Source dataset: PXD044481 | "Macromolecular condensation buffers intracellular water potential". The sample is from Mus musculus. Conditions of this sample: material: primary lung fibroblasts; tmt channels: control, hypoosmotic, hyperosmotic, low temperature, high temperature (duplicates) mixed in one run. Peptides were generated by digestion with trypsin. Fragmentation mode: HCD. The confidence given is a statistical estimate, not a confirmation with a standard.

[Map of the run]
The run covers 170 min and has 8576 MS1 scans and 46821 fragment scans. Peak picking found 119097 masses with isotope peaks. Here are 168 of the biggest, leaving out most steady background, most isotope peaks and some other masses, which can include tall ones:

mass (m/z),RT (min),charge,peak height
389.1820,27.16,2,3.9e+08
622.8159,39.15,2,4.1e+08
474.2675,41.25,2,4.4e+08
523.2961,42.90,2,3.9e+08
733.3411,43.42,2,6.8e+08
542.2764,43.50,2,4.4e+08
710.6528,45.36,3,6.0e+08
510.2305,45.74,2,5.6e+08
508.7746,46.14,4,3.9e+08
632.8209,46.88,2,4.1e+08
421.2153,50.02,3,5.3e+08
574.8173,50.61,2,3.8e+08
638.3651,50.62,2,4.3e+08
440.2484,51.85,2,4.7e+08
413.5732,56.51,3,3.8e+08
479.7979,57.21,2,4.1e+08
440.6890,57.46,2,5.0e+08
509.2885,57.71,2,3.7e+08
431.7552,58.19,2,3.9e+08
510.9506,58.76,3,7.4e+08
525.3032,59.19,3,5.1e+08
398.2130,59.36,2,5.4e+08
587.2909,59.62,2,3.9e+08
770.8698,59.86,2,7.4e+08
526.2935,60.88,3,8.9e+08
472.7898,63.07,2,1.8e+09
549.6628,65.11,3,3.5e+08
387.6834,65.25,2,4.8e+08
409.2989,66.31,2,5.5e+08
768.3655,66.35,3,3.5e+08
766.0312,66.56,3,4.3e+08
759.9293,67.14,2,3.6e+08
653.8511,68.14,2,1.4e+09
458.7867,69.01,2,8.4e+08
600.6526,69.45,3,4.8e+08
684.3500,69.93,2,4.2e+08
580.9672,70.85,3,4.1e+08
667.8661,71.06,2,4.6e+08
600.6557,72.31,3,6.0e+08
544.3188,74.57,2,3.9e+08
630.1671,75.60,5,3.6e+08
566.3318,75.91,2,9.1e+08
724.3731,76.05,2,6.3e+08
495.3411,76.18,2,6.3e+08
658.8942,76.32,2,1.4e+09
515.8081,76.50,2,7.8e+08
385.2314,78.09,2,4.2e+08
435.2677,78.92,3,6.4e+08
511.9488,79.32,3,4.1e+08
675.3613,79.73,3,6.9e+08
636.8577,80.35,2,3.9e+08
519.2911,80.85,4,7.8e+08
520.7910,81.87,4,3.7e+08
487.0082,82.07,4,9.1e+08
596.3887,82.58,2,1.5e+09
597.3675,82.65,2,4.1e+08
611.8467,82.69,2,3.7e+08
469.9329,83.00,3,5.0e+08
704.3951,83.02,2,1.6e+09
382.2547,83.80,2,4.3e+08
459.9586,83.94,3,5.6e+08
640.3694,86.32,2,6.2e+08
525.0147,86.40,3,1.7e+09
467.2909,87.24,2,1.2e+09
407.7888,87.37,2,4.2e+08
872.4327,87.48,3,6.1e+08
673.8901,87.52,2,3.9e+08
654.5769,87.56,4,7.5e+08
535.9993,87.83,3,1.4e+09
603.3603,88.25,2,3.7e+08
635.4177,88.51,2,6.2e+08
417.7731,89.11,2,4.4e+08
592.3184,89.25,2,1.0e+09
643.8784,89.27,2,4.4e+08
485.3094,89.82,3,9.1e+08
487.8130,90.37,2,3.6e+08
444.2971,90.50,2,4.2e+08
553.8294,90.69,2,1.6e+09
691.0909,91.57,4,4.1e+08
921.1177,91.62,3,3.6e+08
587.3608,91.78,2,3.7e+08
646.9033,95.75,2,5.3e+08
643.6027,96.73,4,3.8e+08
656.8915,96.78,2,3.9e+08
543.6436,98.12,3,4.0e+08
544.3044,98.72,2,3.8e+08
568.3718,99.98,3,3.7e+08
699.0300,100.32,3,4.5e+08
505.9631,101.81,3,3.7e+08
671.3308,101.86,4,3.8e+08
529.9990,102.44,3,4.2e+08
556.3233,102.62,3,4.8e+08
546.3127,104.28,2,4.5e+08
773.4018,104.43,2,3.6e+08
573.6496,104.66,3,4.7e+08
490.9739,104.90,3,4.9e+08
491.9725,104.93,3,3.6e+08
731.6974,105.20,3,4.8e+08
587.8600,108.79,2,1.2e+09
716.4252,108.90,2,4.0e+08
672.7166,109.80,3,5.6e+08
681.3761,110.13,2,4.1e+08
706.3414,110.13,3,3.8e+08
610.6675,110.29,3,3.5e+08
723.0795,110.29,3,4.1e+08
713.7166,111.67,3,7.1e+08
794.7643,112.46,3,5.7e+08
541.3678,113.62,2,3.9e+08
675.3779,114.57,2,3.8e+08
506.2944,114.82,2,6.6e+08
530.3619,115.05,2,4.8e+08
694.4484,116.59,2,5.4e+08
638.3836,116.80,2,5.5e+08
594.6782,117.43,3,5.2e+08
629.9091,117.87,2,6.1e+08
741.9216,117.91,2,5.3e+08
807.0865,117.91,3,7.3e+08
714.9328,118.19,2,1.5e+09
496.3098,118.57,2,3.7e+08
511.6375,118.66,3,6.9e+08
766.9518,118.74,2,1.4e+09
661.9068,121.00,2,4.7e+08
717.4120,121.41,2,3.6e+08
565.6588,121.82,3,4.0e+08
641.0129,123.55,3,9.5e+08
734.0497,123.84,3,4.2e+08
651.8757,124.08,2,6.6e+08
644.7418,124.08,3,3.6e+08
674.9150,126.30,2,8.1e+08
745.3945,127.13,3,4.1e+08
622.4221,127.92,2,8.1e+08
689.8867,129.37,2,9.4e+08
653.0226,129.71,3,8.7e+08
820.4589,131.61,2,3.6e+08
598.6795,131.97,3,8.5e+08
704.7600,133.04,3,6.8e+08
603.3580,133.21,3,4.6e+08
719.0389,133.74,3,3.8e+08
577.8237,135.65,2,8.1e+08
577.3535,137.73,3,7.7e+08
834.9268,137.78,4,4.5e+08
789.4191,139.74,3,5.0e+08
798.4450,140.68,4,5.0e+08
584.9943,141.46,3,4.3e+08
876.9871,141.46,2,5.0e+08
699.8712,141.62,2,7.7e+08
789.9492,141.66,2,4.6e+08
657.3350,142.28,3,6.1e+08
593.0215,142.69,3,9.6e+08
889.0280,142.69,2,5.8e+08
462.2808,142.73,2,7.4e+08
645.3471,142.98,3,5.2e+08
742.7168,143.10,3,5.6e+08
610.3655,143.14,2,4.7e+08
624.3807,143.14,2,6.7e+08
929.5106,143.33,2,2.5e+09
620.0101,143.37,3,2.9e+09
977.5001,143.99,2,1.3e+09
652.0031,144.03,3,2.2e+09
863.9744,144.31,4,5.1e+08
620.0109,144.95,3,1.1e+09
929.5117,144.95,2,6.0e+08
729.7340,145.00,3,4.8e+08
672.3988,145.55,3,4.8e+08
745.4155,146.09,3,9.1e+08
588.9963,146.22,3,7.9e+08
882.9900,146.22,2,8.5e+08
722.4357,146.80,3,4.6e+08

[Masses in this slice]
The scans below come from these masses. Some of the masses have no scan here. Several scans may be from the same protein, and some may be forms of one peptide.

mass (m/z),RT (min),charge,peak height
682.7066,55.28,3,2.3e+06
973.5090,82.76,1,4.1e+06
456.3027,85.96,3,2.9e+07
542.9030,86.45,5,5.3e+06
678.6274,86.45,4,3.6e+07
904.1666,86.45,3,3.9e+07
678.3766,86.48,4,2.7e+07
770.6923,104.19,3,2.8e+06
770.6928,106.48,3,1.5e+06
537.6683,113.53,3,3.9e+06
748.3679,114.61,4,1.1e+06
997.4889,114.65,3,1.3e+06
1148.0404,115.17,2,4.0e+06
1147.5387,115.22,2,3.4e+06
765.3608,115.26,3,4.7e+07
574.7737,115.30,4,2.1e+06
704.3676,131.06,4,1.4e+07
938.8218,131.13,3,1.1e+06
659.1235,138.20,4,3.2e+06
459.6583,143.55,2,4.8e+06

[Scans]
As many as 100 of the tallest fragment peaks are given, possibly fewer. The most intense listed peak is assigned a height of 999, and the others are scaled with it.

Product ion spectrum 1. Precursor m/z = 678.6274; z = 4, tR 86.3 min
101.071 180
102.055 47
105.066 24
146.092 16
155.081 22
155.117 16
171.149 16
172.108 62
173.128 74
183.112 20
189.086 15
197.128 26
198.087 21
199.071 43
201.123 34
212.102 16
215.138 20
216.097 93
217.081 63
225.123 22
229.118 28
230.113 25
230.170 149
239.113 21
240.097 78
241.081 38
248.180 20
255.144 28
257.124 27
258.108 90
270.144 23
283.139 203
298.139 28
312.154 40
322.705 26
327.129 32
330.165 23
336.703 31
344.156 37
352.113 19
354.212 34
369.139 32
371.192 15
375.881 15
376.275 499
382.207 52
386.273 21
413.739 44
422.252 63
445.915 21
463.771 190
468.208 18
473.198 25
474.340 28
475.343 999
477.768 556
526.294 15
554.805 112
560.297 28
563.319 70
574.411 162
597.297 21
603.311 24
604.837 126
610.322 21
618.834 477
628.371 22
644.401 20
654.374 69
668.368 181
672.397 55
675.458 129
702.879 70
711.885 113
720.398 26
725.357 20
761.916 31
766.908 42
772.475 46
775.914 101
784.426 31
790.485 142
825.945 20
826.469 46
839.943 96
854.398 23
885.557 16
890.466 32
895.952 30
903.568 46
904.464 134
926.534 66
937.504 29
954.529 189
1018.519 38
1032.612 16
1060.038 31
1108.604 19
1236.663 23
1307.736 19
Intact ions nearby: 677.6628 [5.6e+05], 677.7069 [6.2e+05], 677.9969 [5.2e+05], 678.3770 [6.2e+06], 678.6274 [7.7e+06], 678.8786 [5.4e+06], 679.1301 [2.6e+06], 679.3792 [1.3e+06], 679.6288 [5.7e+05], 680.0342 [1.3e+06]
Interpreted peaks: y1 +K(tmt) 376.275; y2 +V 475.343; y3 +V 574.411; y4 +T 675.458; y5 +D 790.485; y6 +L 903.568; y7 +E 1032.612; b1 +(tmt)-R 386.273; b5 672.397; b5 2+ 336.703; b7 +PG 826.469; b7 2+ 413.739; b8 +Q 954.529; b8 2+ 477.768; b9 2+ +P 526.294; b10 +G 1108.604; b10 2+ 554.805; b11 +Q 1236.663; b11 2+ 618.834; b12 2+ +V 668.368; b13 2+ +S 711.885; b14 2+ +Q 775.914; b15 2+ +Q 839.943; b16 2+ +E 904.464; b18 2+ +LD 1018.519; y5-H2O 772.475; y6-H2O 885.557; b8-NH3 937.504; b11-NH3 2+ 610.322; b13-H2O 2+ 702.879; b14-H2O 2+ 766.908; b16-NH3 2+ 895.952; b19-H2O 2+ 1060.038; a5 644.401; a8 926.534; internal PG 155.081; internal TV-CO 173.128; internal TV-H2O 183.112; internal DT-CO 189.086; internal SQ-H2O 198.087; internal DT-H2O 199.071; internal TV 201.123; internal AGT-H2O 212.102; internal SQ 216.097; internal DT 217.081; internal LD 229.118; internal AGT 230.113; internal QE-H2O 240.097; internal QQ 257.124; internal QE 258.108; internal PGQ 283.139; internal LDT-H2O 312.154; internal LDT 330.165; internal SQQ 344.156; internal QEL 371.192; internal PGQV 382.207; internal SQQE 473.198; internal PGQVSQ 597.297; Imm-Q 101.071; Imm-E 102.055; intact tag 230.170
Suggested sequence: (tmt)-RGAGTPGQPGQVSQQELDTVVK(tmt) with an M+1 precursor, 0.99

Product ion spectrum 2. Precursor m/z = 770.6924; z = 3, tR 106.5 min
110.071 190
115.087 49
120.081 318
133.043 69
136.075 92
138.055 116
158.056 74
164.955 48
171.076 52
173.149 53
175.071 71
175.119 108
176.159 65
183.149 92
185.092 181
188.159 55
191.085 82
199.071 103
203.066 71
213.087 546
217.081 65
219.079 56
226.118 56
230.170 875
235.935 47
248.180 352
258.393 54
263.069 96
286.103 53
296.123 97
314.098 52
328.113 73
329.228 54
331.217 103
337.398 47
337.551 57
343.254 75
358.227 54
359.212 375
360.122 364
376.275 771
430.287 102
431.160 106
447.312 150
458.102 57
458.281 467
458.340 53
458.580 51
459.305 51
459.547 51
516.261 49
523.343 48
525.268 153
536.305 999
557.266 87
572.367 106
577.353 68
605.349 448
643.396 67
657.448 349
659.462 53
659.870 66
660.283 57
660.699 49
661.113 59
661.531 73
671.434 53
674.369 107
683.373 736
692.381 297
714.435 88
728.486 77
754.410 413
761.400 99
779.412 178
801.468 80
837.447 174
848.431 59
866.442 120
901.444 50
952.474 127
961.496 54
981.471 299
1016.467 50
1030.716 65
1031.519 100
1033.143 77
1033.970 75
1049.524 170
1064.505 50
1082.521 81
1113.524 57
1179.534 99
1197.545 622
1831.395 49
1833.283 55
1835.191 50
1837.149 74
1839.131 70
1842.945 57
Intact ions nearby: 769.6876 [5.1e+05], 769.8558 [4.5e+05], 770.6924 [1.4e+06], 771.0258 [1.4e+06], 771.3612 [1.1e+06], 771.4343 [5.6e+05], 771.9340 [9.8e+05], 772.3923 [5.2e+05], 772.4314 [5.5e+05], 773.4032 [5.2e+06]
Interpreted peaks: y1 +K(tmt) 376.275; y2 +C(cam) 536.305; y3 +F 683.373; y4 +A 754.410; y5 +M(ox) 901.444; y6 +D 1016.467; y7 +P 1113.524; y7 2+ 557.266; b1 +(tmt)-E 359.212; b2 +V 458.281; b3 +F 605.349; b4 +S 692.381; b5 +S 779.412; b6 +S 866.442; b7 +D 981.471; b8 +T 1082.521; b9 +D 1197.545; y5-CH4SO 837.447; y6-CH4SO 952.474; y7-CH4SO 1049.524; y7-CH4SO 2+ 525.268; b4-H2O 674.369; b5-H2O 761.400; b6-H2O 848.431; b8-H2O 1064.505; b9-H2O 1179.534; a1 331.217; a2 430.287; a3 577.353; internal SS 175.071; internal DP-CO 185.092; internal M(ox)A-CO 191.085; internal DT-H2O 199.071; internal SD 203.066; internal DP 213.087; internal DT 217.081; internal M(ox)A 219.079; internal DM(ox) 263.069; internal DPD 328.113; internal PDM(ox) 360.122; internal PDM(ox)A 431.160; Imm-F 120.081; Imm-C(cam) 133.043; intact tag 230.170
Suggested sequence: (tmt)-EVFSSSDTDPDM(ox)AFC(cam)K(tmt), 0.99

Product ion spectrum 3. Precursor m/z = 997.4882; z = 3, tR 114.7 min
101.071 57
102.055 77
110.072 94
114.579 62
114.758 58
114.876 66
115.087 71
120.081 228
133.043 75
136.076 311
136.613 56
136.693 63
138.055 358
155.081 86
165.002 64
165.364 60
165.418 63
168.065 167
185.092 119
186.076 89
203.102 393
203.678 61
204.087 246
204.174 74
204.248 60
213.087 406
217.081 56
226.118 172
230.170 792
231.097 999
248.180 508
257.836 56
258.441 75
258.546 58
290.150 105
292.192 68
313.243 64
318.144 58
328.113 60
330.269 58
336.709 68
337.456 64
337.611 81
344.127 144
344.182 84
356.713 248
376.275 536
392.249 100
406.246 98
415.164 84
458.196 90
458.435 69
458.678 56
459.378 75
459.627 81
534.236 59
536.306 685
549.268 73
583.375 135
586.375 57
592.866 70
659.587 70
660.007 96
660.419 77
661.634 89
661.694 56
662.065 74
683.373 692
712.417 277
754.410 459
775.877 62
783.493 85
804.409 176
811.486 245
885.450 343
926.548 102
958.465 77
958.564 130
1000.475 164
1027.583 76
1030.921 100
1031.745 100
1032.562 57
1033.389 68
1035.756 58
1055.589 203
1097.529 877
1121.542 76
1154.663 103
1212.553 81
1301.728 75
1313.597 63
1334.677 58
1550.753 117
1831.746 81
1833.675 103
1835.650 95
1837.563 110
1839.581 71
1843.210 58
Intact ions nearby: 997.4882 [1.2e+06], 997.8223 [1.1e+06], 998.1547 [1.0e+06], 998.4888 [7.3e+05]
Relative to scan 2, the neutral mass is about 680.39 Da heavier. The peaks in common include that scan's y1, y2, y3 and y4.
Interpreted peaks: y1 +K(tmt) 376.275; y2 +C(cam) 536.306; y3 +F 683.373; y4 +A 754.410; y5 +M 885.450; y6 +D 1000.475; y7 +P 1097.529; y7 2+ 549.268; y8 +D 1212.553; y9 +T 1313.597; b2 +TE 231.097; b3 +L 344.182; b6 +PQK(tmt) 926.548; b7 +E 1055.589; b8 +V 1154.663; b9 +F 1301.728; b2-H2O 213.087; a2 203.102; internal DT 217.081; internal PQ 226.118; internal DPD 328.113; internal PDM 344.127; internal PDMA 415.164; internal PQK(tmt) 583.375; internal K(tmt)EV 586.375; internal PQK(tmt)E 712.417; internal PQK(tmt)EV 811.486; Imm-Q 101.071; Imm-E 102.055; Imm-F 120.081; Imm-C(cam) 133.043; intact tag 230.170
Suggested sequence: TELPQK(tmt)EVFSSSDTDPDMAFC(cam)K(tmt), 0.99

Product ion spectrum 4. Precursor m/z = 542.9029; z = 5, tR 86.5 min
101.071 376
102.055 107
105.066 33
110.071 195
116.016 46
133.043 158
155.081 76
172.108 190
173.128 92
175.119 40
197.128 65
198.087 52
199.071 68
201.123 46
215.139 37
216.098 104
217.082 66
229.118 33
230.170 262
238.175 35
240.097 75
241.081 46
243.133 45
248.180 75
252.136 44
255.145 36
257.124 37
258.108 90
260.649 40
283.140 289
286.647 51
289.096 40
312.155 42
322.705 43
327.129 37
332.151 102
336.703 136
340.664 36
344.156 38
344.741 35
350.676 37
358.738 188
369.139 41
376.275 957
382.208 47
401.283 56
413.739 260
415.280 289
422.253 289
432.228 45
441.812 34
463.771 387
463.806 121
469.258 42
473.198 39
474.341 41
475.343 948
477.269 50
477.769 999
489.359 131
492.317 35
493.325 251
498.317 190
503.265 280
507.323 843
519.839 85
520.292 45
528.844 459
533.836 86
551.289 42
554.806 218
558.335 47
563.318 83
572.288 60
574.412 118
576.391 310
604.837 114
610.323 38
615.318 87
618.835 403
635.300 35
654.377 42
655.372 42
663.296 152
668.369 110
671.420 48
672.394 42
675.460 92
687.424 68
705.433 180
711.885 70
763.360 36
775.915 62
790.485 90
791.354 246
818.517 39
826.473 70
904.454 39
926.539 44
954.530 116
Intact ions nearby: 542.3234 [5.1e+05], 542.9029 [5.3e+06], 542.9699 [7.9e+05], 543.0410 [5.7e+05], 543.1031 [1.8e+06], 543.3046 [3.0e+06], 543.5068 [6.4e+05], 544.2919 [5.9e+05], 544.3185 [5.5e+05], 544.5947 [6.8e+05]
Interpreted peaks: y1 +K(tmt) 376.275; y2 +V 475.343; y2 2+ 238.175; y3 +V 574.412; y4 +T 675.460; y5 +D 790.485; b5 672.394; b5 2+ 336.703; b7 +PG 826.473; b7 2+ 413.739; b8 +Q 954.530; b8 2+ 477.769; b10 2+ +PG 554.806; b11 2+ +Q 618.835; b12 2+ +V 668.369; b13 2+ +S 711.885; b14 2+ +Q 775.915; b5-NH3 655.372; b8-NH3 2+ 469.258; b11-NH3 2+ 610.323; a8 926.539; internal PGQ 283.140; internal SQQ 344.156; internal PGQV 382.208; internal SQQE 473.198; Imm-Q 101.071; Imm-E 102.055; intact tag 230.170
Suggested sequence: (tmt)-RGAGTPGQPGQVSQQELDTVVK(tmt), 0.99

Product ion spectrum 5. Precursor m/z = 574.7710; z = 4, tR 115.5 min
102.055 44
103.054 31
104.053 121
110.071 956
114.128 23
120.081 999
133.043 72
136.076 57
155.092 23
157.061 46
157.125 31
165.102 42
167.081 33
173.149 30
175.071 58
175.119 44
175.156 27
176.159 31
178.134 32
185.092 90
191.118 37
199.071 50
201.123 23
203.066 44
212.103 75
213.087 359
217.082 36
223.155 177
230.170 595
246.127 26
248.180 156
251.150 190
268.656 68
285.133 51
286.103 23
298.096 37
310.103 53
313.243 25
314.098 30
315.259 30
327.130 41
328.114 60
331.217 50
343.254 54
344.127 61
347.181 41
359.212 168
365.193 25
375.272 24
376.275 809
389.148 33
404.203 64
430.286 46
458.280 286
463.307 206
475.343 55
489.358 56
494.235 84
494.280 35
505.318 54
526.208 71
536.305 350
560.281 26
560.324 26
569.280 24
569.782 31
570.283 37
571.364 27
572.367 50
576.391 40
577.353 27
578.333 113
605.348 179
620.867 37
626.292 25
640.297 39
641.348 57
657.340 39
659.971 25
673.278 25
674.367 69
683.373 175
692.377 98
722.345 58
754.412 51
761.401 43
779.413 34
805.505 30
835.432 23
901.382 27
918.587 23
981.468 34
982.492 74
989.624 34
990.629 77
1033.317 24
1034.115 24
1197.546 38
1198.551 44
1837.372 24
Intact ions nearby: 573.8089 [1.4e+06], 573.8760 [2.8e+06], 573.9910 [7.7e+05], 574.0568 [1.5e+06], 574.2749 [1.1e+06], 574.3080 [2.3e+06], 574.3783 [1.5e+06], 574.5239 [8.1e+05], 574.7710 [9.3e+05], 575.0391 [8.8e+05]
Interpreted peaks: y1 +K(tmt) 376.275; y2 +C(cam) 536.305; y2 2+ 268.656; y3 +F 683.373; y4 +A 754.412; b1 +(tmt)-E 359.212; b2 +V 458.280; b3 +F 605.348; b4 +S 692.377; b5 +S 779.413; b7 +SD 981.468; b9 +TD 1197.546; b4-H2O 674.367; b5-H2O 761.401; a1 331.217; a2 430.286; a3 577.353; internal DPD 328.114; internal PDM 344.127; Imm-E 102.055; Imm-M 104.053; Imm-F 120.081; Imm-C(cam) 133.043; intact tag 230.170; b9 iso1 1198.551
Suggested sequence: (tmt)-EVFSSSDTDPDMAFC(cam)K(tmt) with an M+2 precursor, 0.90

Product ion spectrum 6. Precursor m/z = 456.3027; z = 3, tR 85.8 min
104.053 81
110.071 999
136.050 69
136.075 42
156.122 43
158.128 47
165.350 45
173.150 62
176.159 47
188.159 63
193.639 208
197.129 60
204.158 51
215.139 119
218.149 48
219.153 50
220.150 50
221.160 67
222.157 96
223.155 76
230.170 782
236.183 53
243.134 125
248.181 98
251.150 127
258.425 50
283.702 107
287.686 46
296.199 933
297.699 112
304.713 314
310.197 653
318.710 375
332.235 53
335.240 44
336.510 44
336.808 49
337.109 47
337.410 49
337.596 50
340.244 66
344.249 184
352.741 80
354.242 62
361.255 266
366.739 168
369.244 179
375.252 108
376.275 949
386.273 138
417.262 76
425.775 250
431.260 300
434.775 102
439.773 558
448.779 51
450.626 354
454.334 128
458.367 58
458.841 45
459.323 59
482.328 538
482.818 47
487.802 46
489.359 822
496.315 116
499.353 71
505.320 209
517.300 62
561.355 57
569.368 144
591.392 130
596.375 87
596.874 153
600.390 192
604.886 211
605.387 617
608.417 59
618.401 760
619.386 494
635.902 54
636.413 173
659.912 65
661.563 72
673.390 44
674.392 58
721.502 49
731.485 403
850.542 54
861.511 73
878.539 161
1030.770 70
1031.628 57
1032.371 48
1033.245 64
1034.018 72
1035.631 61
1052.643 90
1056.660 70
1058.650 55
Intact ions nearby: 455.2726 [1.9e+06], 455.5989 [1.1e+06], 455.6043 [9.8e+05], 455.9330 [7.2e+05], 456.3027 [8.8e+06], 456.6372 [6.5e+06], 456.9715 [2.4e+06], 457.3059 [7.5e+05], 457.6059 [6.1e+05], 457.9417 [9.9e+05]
Interpreted peaks: y1 +K(tmt) 376.275; y2 +L 489.359; y3 +E 618.401; y4 +L 731.485; y5 2+ +H 434.775; b1 +(tmt)-R 386.273; b1 2+ 193.639; b2 +L 499.353; b3 +H 636.413; b3 2+ 318.710; b4 2+ +L 375.252; b5 +E 878.539; b5 2+ 439.773; b6 2+ +L 496.315; y3-H2O 600.390; b2-NH3 482.328; b3-NH3 619.386; b3-NH3 2+ 310.197; b4-NH3 2+ 366.739; b5-NH3 861.511; b5-NH3 2+ 431.260; b6-NH3 2+ 487.802; a3 608.417; a5 850.542; precursor-NH3 3+ 450.626; internal LE-CO 215.139; internal LH-CO 223.155; internal LE 243.134; internal LH 251.150; Imm-H 110.071; intact tag 230.170
Suggested sequence: (tmt)-RLHLELK(tmt), 0.50; else (tmt)-RIHLEIK(tmt), 0.50
Leucine and isoleucine cannot be told apart here.

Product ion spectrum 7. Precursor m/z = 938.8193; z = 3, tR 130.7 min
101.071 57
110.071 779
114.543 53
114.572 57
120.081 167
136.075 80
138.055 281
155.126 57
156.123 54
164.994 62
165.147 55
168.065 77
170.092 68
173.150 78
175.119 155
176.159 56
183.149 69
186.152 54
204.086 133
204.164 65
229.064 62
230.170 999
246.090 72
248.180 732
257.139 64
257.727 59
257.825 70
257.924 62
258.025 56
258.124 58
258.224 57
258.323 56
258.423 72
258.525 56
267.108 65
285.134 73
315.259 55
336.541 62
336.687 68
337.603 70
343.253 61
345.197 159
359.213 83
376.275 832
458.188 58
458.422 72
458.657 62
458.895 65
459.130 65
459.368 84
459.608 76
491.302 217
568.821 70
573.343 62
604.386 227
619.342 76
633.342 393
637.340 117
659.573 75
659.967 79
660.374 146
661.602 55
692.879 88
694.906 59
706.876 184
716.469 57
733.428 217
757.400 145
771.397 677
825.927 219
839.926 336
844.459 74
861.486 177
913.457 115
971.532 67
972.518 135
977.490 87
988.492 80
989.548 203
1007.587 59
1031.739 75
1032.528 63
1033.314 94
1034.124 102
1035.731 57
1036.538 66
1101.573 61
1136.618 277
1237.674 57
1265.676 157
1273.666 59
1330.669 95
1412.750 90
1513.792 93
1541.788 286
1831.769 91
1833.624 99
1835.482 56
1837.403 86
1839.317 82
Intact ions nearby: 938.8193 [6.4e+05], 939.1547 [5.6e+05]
Interpreted peaks: y1 +K(tmt) 376.275; y2 +D 491.302; y3 +L 604.386; y4 +E 733.428; y5 +Q 861.486; y6 +Q 989.548; y8 +HF 1273.666; y8 2+ 637.340; b1 +(tmt)-E 359.213; b2 +K(tmt) 716.469; b4 +YQ 1007.587; b5 2+ +E 568.821; b6 +E 1265.676; b6 2+ 633.342; b7 +F 1412.750; b7 2+ 706.876; b8 +E 1541.788; b8 2+ 771.397; b9 2+ +H 839.926; b10 2+ +F 913.457; b11 2+ +Q 977.490; y5-NH3 844.459; y6-H2O 971.532; y6-NH3 972.518; a6 1237.674; a8 1513.792; internal HF-CO 257.139; internal EH 267.108; internal HF 285.134; Imm-Q 101.071; Imm-H 110.071; Imm-F 120.081; Imm-Y 136.075; intact tag 230.170
Suggested sequence: (tmt)-EK(tmt)YQEEFEHFQQELDK(tmt), 0.99

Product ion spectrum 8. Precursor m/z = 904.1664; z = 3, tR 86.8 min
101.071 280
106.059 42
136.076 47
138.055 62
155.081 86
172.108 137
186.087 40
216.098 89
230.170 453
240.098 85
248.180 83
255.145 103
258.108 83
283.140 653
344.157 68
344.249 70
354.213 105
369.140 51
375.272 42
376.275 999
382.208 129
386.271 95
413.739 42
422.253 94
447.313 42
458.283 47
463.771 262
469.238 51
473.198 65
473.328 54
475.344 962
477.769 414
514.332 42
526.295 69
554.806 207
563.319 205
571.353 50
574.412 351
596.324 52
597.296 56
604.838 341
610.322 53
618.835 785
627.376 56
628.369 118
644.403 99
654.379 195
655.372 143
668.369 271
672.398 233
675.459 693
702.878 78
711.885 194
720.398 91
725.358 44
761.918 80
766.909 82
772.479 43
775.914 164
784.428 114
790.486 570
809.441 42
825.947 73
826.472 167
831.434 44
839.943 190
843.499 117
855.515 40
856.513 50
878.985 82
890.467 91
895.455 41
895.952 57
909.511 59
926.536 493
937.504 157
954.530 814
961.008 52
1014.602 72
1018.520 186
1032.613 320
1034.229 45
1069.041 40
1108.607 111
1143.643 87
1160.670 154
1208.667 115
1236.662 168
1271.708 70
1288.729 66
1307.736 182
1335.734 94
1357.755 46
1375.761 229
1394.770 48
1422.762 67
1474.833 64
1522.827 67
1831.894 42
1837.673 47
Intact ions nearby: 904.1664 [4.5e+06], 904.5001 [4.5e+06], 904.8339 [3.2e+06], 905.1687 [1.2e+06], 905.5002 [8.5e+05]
The same neutral mass as scan 4, in a different charge state and at about the same time. Recurring here: scan 4's b12 2+, b13 2+, b14 2+, y1, y2, y3, y4 and y5.
Interpreted peaks: y1 +K(tmt) 376.275; y2 +V 475.344; y3 +V 574.412; y4 +T 675.459; y5 +D 790.486; y7 +EL 1032.613; y8 +Q 1160.670; y9 +Q 1288.729; y10 +S 1375.761; y11 +V 1474.833; y14 2+ +PGQ 878.985; b1 +(tmt)-R 386.271; b3 +GA 514.332; b4 +G 571.353; b5 +T 672.398; b7 +PG 826.472; b7 2+ 413.739; b8 +Q 954.530; b8 2+ 477.769; b9 2+ +P 526.295; b10 +G 1108.607; b10 2+ 554.806; b11 +Q 1236.662; b11 2+ 618.835; b12 +V 1335.734; b12 2+ 668.369; b13 +S 1422.762; b13 2+ 711.885; b14 2+ +Q 775.914; b15 2+ +Q 839.943; b17 2+ +EL 961.008; b18 2+ +D 1018.520; b19 2+ +T 1069.041; y5-H2O 772.479; y7-H2O 1014.602; y8-NH3 1143.643; y9-NH3 1271.708; y10-H2O 1357.755; b5-NH3 655.372; b7-NH3 809.441; b8-NH3 937.504; b11-NH3 2+ 610.322; b13-H2O 2+ 702.878; b14-H2O 2+ 766.909; b15-NH3 2+ 831.434; b16-H2O 2+ 895.455; b16-NH3 2+ 895.952; a5 644.403; a8 926.536; a11 1208.667; a12 1307.736; a13 1394.770; internal PG 155.081; internal GQ 186.087; internal SQ 216.098; internal QE-H2O 240.098; internal QE 258.108; internal PGQ 283.140; internal SQQ 344.157; internal PGQV 382.208; internal PGQVS 469.238; internal SQQE 473.198; internal PGQVSQ 597.296; Imm-Q 101.071; intact tag 230.170
Suggested sequence: (tmt)-RGAGTPGQPGQVSQQELDTVVK(tmt), 0.99

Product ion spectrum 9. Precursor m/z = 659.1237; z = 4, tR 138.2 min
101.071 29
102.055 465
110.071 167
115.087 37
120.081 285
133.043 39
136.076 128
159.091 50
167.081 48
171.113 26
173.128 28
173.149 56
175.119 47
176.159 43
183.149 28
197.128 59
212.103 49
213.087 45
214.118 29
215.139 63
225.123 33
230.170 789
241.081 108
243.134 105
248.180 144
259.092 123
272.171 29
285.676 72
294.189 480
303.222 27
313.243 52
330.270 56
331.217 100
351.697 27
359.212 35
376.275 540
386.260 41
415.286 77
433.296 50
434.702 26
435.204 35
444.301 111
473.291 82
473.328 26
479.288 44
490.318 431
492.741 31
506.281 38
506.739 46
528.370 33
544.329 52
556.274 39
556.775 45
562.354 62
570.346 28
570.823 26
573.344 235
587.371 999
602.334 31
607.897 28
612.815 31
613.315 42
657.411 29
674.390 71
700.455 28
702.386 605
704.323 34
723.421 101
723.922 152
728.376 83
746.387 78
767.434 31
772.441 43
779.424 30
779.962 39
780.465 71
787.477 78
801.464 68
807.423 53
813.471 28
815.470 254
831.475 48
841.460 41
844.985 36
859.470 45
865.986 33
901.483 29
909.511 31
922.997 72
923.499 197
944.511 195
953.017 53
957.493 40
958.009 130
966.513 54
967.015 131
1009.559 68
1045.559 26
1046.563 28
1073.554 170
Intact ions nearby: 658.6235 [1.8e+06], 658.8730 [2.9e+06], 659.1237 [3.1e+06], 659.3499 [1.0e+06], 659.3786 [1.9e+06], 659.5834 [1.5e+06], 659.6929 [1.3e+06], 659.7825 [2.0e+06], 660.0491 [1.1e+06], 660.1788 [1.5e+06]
Interpreted peaks: -
Suggested sequence: no confident match

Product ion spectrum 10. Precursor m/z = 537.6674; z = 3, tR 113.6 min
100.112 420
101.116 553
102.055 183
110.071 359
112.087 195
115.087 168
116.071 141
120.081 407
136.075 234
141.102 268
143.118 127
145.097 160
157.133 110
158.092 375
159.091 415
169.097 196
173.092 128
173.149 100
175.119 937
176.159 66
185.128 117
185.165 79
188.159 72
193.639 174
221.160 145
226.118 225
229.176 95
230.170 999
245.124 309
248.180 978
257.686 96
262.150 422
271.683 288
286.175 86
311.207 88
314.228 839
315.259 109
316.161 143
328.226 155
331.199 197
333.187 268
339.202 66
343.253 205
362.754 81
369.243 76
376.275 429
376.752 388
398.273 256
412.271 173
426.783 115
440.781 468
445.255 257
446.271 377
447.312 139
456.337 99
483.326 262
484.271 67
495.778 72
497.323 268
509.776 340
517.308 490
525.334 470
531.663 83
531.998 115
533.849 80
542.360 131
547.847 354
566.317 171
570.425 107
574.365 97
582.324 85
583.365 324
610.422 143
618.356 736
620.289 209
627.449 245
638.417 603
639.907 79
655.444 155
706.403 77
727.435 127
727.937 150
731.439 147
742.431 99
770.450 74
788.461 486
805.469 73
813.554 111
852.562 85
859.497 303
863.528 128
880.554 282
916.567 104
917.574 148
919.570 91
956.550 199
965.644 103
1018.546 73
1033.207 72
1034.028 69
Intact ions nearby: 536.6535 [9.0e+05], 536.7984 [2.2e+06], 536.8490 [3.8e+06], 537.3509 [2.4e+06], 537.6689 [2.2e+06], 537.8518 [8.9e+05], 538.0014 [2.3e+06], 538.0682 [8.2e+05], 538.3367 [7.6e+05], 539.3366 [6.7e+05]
Interpreted peaks: y1 +R 175.119; y2 +S 262.150; y3 +A 333.187; y4 +L 446.271; y5 +A 517.308; y6 +T 618.356; y7 +L 731.439; y8 +G 788.461; y9 +A 859.497; y10 +P 956.550; b1 2+ +(tmt)-R 193.639; b3 +VG 542.360; b3 2+ 271.683; b4 +L 655.444; b4 2+ 328.226; b5 2+ +P 376.752; b6 2+ +A 412.271; b7 +G 880.554; b7 2+ 440.781; b8 2+ +L 497.323; b9 2+ +T 547.847; b10 2+ +A 583.365; b11 2+ +L 639.907; y1-NH3 158.092; y2-NH3 245.124; y3-NH3 316.161; y8-H2O 770.450; b3-NH3 525.334; b4-NH3 638.417; b7-NH3 863.528; b10-H2O 2+ 574.365; a4 627.449; a7 852.562; precursor-H2O 3+ 531.663; internal PA-CO 141.102; internal TA-CO 145.097; internal AL-CO 157.133; internal PA 169.097; internal TA 173.092; internal AL 185.128; internal PAG 226.118; internal LTA 286.175; internal GLPA 339.202; Imm-R-NH3 112.087; intact tag 230.170; precursor-H2O 3+ iso1 531.998
Suggested sequence: (tmt)-RVGLPAGLTALASR, 0.99

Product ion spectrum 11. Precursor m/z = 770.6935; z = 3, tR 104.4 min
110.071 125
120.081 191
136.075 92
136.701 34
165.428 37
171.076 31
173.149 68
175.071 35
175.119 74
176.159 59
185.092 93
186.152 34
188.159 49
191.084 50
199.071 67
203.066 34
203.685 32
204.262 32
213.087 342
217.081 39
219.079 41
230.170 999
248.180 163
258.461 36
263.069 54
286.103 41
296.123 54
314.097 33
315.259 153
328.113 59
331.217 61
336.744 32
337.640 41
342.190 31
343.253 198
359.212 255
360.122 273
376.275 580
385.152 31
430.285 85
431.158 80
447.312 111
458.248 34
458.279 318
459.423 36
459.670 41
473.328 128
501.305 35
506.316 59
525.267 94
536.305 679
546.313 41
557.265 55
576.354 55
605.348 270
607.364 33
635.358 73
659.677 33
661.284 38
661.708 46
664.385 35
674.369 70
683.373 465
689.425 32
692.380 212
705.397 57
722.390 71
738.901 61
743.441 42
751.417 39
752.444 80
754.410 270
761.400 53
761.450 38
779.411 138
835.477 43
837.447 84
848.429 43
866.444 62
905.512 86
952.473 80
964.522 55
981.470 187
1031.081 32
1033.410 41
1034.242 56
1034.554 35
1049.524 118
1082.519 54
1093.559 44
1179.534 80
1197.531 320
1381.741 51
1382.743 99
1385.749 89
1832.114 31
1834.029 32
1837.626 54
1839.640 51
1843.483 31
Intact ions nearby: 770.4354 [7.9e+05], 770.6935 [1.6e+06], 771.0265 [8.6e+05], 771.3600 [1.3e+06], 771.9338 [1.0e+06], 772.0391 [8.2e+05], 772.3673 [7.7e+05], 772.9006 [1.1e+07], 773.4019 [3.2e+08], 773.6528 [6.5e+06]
The same precursor as scan 2, but 2 min earlier. Shared peaks include that scan's b6, b7, b8, y1, y2, y3, y4 and y7 2+.
Interpreted peaks: y1 +K(tmt) 376.275; y2 +C(cam) 536.305; y3 +F 683.373; y3 2+ 342.190; y4 +A 754.410; y7 2+ +PDM(ox) 557.265; b1 +(tmt)-E 359.212; b2 +V 458.279; b3 +F 605.348; b4 +S 692.380; b5 +S 779.411; b6 +S 866.444; b7 +D 981.470; b8 +T 1082.519; y5-CH4SO 837.447; y6-CH4SO 952.473; y7-CH4SO 1049.524; y7-CH4SO 2+ 525.267; b4-H2O 674.369; b5-H2O 761.400; b6-H2O 848.429; b9-H2O 1179.534; a1 331.217; a2 430.285; a4 664.385; a5 751.417; internal SS 175.071; internal DP-CO 185.092; internal M(ox)A-CO 191.084; internal DT-H2O 199.071; internal SD 203.066; internal DP 213.087; internal DT 217.081; internal M(ox)A 219.079; internal DM(ox) 263.069; internal DPD 328.113; internal PDM(ox) 360.122; internal PDM(ox)A 431.158; Imm-F 120.081; intact tag 230.170
Suggested sequence: (tmt)-EVFSSSDTDPDM(ox)AFC(cam)K(tmt), 0.99
Likely interfering peptide: (tmt)-IYESIEEAK(tmt), 2+, precursor 770.43. Ions: y2 447.312; b2 506.316; y3 576.354; b3 635.358; y4 705.397; b4 722.390; b5 835.477; y6 905.512; b6 964.522; y7 1034.554; b7 1093.559

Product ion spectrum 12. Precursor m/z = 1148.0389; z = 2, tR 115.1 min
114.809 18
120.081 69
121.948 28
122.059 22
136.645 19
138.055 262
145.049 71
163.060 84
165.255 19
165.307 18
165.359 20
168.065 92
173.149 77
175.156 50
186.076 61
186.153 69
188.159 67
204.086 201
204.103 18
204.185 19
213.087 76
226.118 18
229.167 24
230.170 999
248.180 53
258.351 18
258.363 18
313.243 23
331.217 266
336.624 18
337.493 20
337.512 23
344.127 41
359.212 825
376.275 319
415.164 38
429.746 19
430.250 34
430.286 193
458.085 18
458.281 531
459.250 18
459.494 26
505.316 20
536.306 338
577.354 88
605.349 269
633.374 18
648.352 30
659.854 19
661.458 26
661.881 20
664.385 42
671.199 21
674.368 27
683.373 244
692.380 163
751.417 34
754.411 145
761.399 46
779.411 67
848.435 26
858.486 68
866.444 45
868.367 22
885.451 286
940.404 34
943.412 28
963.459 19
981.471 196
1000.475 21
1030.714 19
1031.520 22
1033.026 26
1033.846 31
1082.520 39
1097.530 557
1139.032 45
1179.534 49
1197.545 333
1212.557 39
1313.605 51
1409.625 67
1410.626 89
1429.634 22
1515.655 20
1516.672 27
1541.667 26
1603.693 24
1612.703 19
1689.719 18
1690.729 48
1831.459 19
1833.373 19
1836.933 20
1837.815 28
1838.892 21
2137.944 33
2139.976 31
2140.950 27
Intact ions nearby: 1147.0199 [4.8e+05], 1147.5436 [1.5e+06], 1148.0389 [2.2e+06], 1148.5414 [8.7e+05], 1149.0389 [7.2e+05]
Interpreted peaks: y1 +K(tmt) 376.275; y2 +C(cam) 536.306; y3 +F 683.373; y4 +A 754.411; y5 +M 885.451; y6 +D 1000.475; y7 +P 1097.530; y8 +D 1212.557; y9 +T 1313.605; y11 +SD 1515.655; y13 +SS 1689.719; b1 +(tmt)-E 359.212; b2 +V 458.281; b3 +F 605.349; b4 +S 692.380; b5 +S 779.411; b6 +S 866.444; b7 +D 981.471; b8 +T 1082.520; b9 +D 1197.545; b11 +PD 1409.625; y10-H2O 1410.626; b4-H2O 674.368; b5-H2O 761.399; b6-H2O 848.435; b7-H2O 963.459; b9-H2O 1179.534; a1 331.217; a2 430.286; a3 577.354; a4 664.385; a5 751.417; precursor-NH3 2+ 1139.032; internal DP 213.087; internal PDM 344.127; internal PDMA 415.164; Imm-F 120.081; intact tag 230.170; y13 iso1 1690.729
Suggested sequence: (tmt)-EVFSSSDTDPDMAFC(cam)K(tmt) with an M+1 precursor, 0.99

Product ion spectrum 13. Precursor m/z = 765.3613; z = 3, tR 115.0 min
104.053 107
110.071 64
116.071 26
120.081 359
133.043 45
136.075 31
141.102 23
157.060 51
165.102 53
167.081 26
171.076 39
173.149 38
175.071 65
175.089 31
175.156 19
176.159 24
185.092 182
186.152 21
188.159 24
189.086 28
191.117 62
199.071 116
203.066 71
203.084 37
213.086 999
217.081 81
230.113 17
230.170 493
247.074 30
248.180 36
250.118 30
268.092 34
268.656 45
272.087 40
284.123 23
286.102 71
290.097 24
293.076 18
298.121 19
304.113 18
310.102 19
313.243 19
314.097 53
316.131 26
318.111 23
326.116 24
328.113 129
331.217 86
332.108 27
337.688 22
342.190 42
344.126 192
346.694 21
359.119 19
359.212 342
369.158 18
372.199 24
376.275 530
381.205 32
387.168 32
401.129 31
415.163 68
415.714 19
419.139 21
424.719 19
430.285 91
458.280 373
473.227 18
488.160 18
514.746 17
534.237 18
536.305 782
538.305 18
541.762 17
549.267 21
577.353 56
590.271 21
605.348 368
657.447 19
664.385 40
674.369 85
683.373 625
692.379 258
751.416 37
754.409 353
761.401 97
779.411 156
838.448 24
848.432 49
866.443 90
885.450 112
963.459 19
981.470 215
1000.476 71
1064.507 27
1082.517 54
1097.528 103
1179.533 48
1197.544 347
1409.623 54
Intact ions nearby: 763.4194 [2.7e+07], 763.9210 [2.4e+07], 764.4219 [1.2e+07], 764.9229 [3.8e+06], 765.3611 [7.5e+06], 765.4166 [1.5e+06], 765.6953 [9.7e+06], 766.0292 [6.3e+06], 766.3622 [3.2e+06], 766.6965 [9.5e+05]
Compared with scan 2, the neutral mass is about 15.99 Da lighter. Recurring here: that scan's b6, b7, b8, b9, y1, y2, y3 and y4. Moved by the same mass, divided by the ion's charge: scan 2's y5 to 885.450, y6 to 1000.476, y7 to 1097.528, y7 2+ to 549.267.
Interpreted peaks: y1 +K(tmt) 376.275; y2 +C(cam) 536.305; y2 2+ 268.656; y3 +F 683.373; y3 2+ 342.190; y4 +A 754.409; y5 +M 885.450; y6 +D 1000.476; y7 +P 1097.528; y7 2+ 549.267; b1 +(tmt)-E 359.212; b2 +V 458.280; b3 +F 605.348; b4 +S 692.379; b5 +S 779.411; b6 +S 866.443; b7 +D 981.470; b8 +T 1082.517; b9 +D 1197.544; b11 +PD 1409.623; b4-H2O 674.369; b5-H2O 761.401; b6-H2O 848.432; b7-H2O 963.459; b8-H2O 1064.507; b9-H2O 1179.533; a1 331.217; a2 430.285; a3 577.353; a4 664.385; a5 751.416; a6 838.448; internal SS-H2O 157.060; internal SS 175.071; internal MA-CO 175.089; internal DP-CO 185.092; internal DT-CO 189.086; internal DT-H2O 199.071; internal SD 203.066; internal MA 203.084; internal DP 213.086; internal DT 217.081; internal DM 247.074; internal SSD-H2O 272.087; internal SDT-H2O 286.102; internal SSD 290.097; internal SDT 304.113; internal DTD-H2O 314.097; internal DMA 318.111; internal DPD 328.113; internal DTD 332.108; internal PDM 344.126; internal PDMA 415.163; internal SDTD 419.139; Imm-M 104.053; Imm-F 120.081; Imm-C(cam) 133.043; intact tag 230.170
Suggested sequence: (tmt)-EVFSSSDTDPDMAFC(cam)K(tmt), 0.99

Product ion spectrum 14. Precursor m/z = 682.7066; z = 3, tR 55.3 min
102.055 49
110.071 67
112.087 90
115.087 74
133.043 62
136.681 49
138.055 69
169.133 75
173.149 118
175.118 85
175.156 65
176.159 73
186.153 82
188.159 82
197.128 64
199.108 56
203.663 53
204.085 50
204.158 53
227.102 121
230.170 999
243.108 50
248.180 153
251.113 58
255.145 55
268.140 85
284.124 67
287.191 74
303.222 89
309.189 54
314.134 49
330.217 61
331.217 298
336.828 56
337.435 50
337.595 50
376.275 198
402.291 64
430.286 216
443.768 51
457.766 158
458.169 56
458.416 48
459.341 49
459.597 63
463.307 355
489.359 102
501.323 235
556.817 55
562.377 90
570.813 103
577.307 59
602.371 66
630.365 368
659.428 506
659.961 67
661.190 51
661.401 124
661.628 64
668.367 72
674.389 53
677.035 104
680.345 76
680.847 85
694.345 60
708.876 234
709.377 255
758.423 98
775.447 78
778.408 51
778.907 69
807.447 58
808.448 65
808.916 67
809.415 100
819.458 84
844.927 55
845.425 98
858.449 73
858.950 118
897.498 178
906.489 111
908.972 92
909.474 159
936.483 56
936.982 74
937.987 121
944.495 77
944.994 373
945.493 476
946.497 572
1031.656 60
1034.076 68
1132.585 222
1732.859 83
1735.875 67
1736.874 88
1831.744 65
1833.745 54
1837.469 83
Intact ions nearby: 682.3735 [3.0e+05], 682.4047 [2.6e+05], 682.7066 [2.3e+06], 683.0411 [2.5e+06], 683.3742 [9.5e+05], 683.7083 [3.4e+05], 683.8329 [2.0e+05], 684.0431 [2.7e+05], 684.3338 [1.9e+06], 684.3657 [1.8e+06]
Interpreted peaks: y1 +K(tmt) 376.275; y2 +S 463.307; y3 +V 562.377; y4 +P 659.428; y4 2+ 330.217; y5 +C(cam) 819.458; y6 +S 906.489; y8 +PE 1132.585; y10 2+ +QR 708.876; y12 2+ +AE 808.916; y13 2+ +V 858.449; b1 +(tmt)-T 331.217; b2 +V 430.286; b3 +A 501.323; b4 +E 630.365; b5 +Q 758.423; b6 2+ +R 457.766; b8 2+ +PE 570.813; b10 2+ +SC(cam) 694.345; b6-NH3 897.498; a1 303.222; a2 402.291; a4 602.371; precursor-NH3 3+ 677.035; internal PES 314.134; Imm-E 102.055; Imm-R-NH3 112.087; Imm-C(cam) 133.043; intact tag 230.170; y10 2+ iso1 709.377; y12 2+ iso1 809.415; y13 2+ iso1 858.950
Suggested sequence: (tmt)-TVAEQRPESC(cam)PVSK(tmt), 0.99

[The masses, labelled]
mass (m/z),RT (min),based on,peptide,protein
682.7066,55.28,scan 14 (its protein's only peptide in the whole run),(tmt)-TVAEQRPESC(cam)PVSK(tmt),Cebpz (rests on one peptide)
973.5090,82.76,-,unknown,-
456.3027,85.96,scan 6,(tmt)-RLHLELK(tmt) (I or L uncertain),Lman1 (or a close relative)
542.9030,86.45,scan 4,(tmt)-RGAGTPGQPGQVSQQELDTVVK(tmt),Lman1
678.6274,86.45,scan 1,(tmt)-RGAGTPGQPGQVSQQELDTVVK(tmt) with an M+1 precursor,Lman1
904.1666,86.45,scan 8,(tmt)-RGAGTPGQPGQVSQQELDTVVK(tmt),Lman1
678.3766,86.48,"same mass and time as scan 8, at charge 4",(tmt)-RGAGTPGQPGQVSQQELDTVVK(tmt),Lman1
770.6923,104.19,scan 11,(tmt)-EVFSSSDTDPDM(ox)AFC(cam)K(tmt),Plod3
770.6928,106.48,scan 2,(tmt)-EVFSSSDTDPDM(ox)AFC(cam)K(tmt),Plod3
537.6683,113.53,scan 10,(tmt)-RVGLPAGLTALASR,Anks1a
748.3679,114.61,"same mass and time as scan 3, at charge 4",TELPQK(tmt)EVFSSSDTDPDMAFC(cam)K(tmt),Plod3
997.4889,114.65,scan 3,TELPQK(tmt)EVFSSSDTDPDMAFC(cam)K(tmt),Plod3
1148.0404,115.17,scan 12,(tmt)-EVFSSSDTDPDMAFC(cam)K(tmt) with an M+1 precursor,Plod3
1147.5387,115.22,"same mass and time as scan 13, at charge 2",(tmt)-EVFSSSDTDPDMAFC(cam)K(tmt),Plod3
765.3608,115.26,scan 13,(tmt)-EVFSSSDTDPDMAFC(cam)K(tmt),Plod3
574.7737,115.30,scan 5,(tmt)-EVFSSSDTDPDMAFC(cam)K(tmt) with an M+2 precursor,Plod3
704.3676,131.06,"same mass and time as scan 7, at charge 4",(tmt)-EK(tmt)YQEEFEHFQQELDK(tmt),Lman1
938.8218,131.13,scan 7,(tmt)-EK(tmt)YQEEFEHFQQELDK(tmt),Lman1
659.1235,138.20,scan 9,unknown,-
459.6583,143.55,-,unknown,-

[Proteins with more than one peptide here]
- Scans 1, 4, 6, 7 and 8: 3 peptides of Protein ERGIC-53 (Lman1, Q9D0F3). These scans cover residues 295-310, 348-354 and 381-402 of its 517 residues. 1 of the peptides could also come from a close relative.
- Scans 2, 3, 5, 11, 12 and 13: 2 peptides of Multifunctional procollagen lysine hydroxylase and glycosyltransferase LH3 (Plod3, Q9R0E1). These scans cover residues 477-498 of its 741 residues.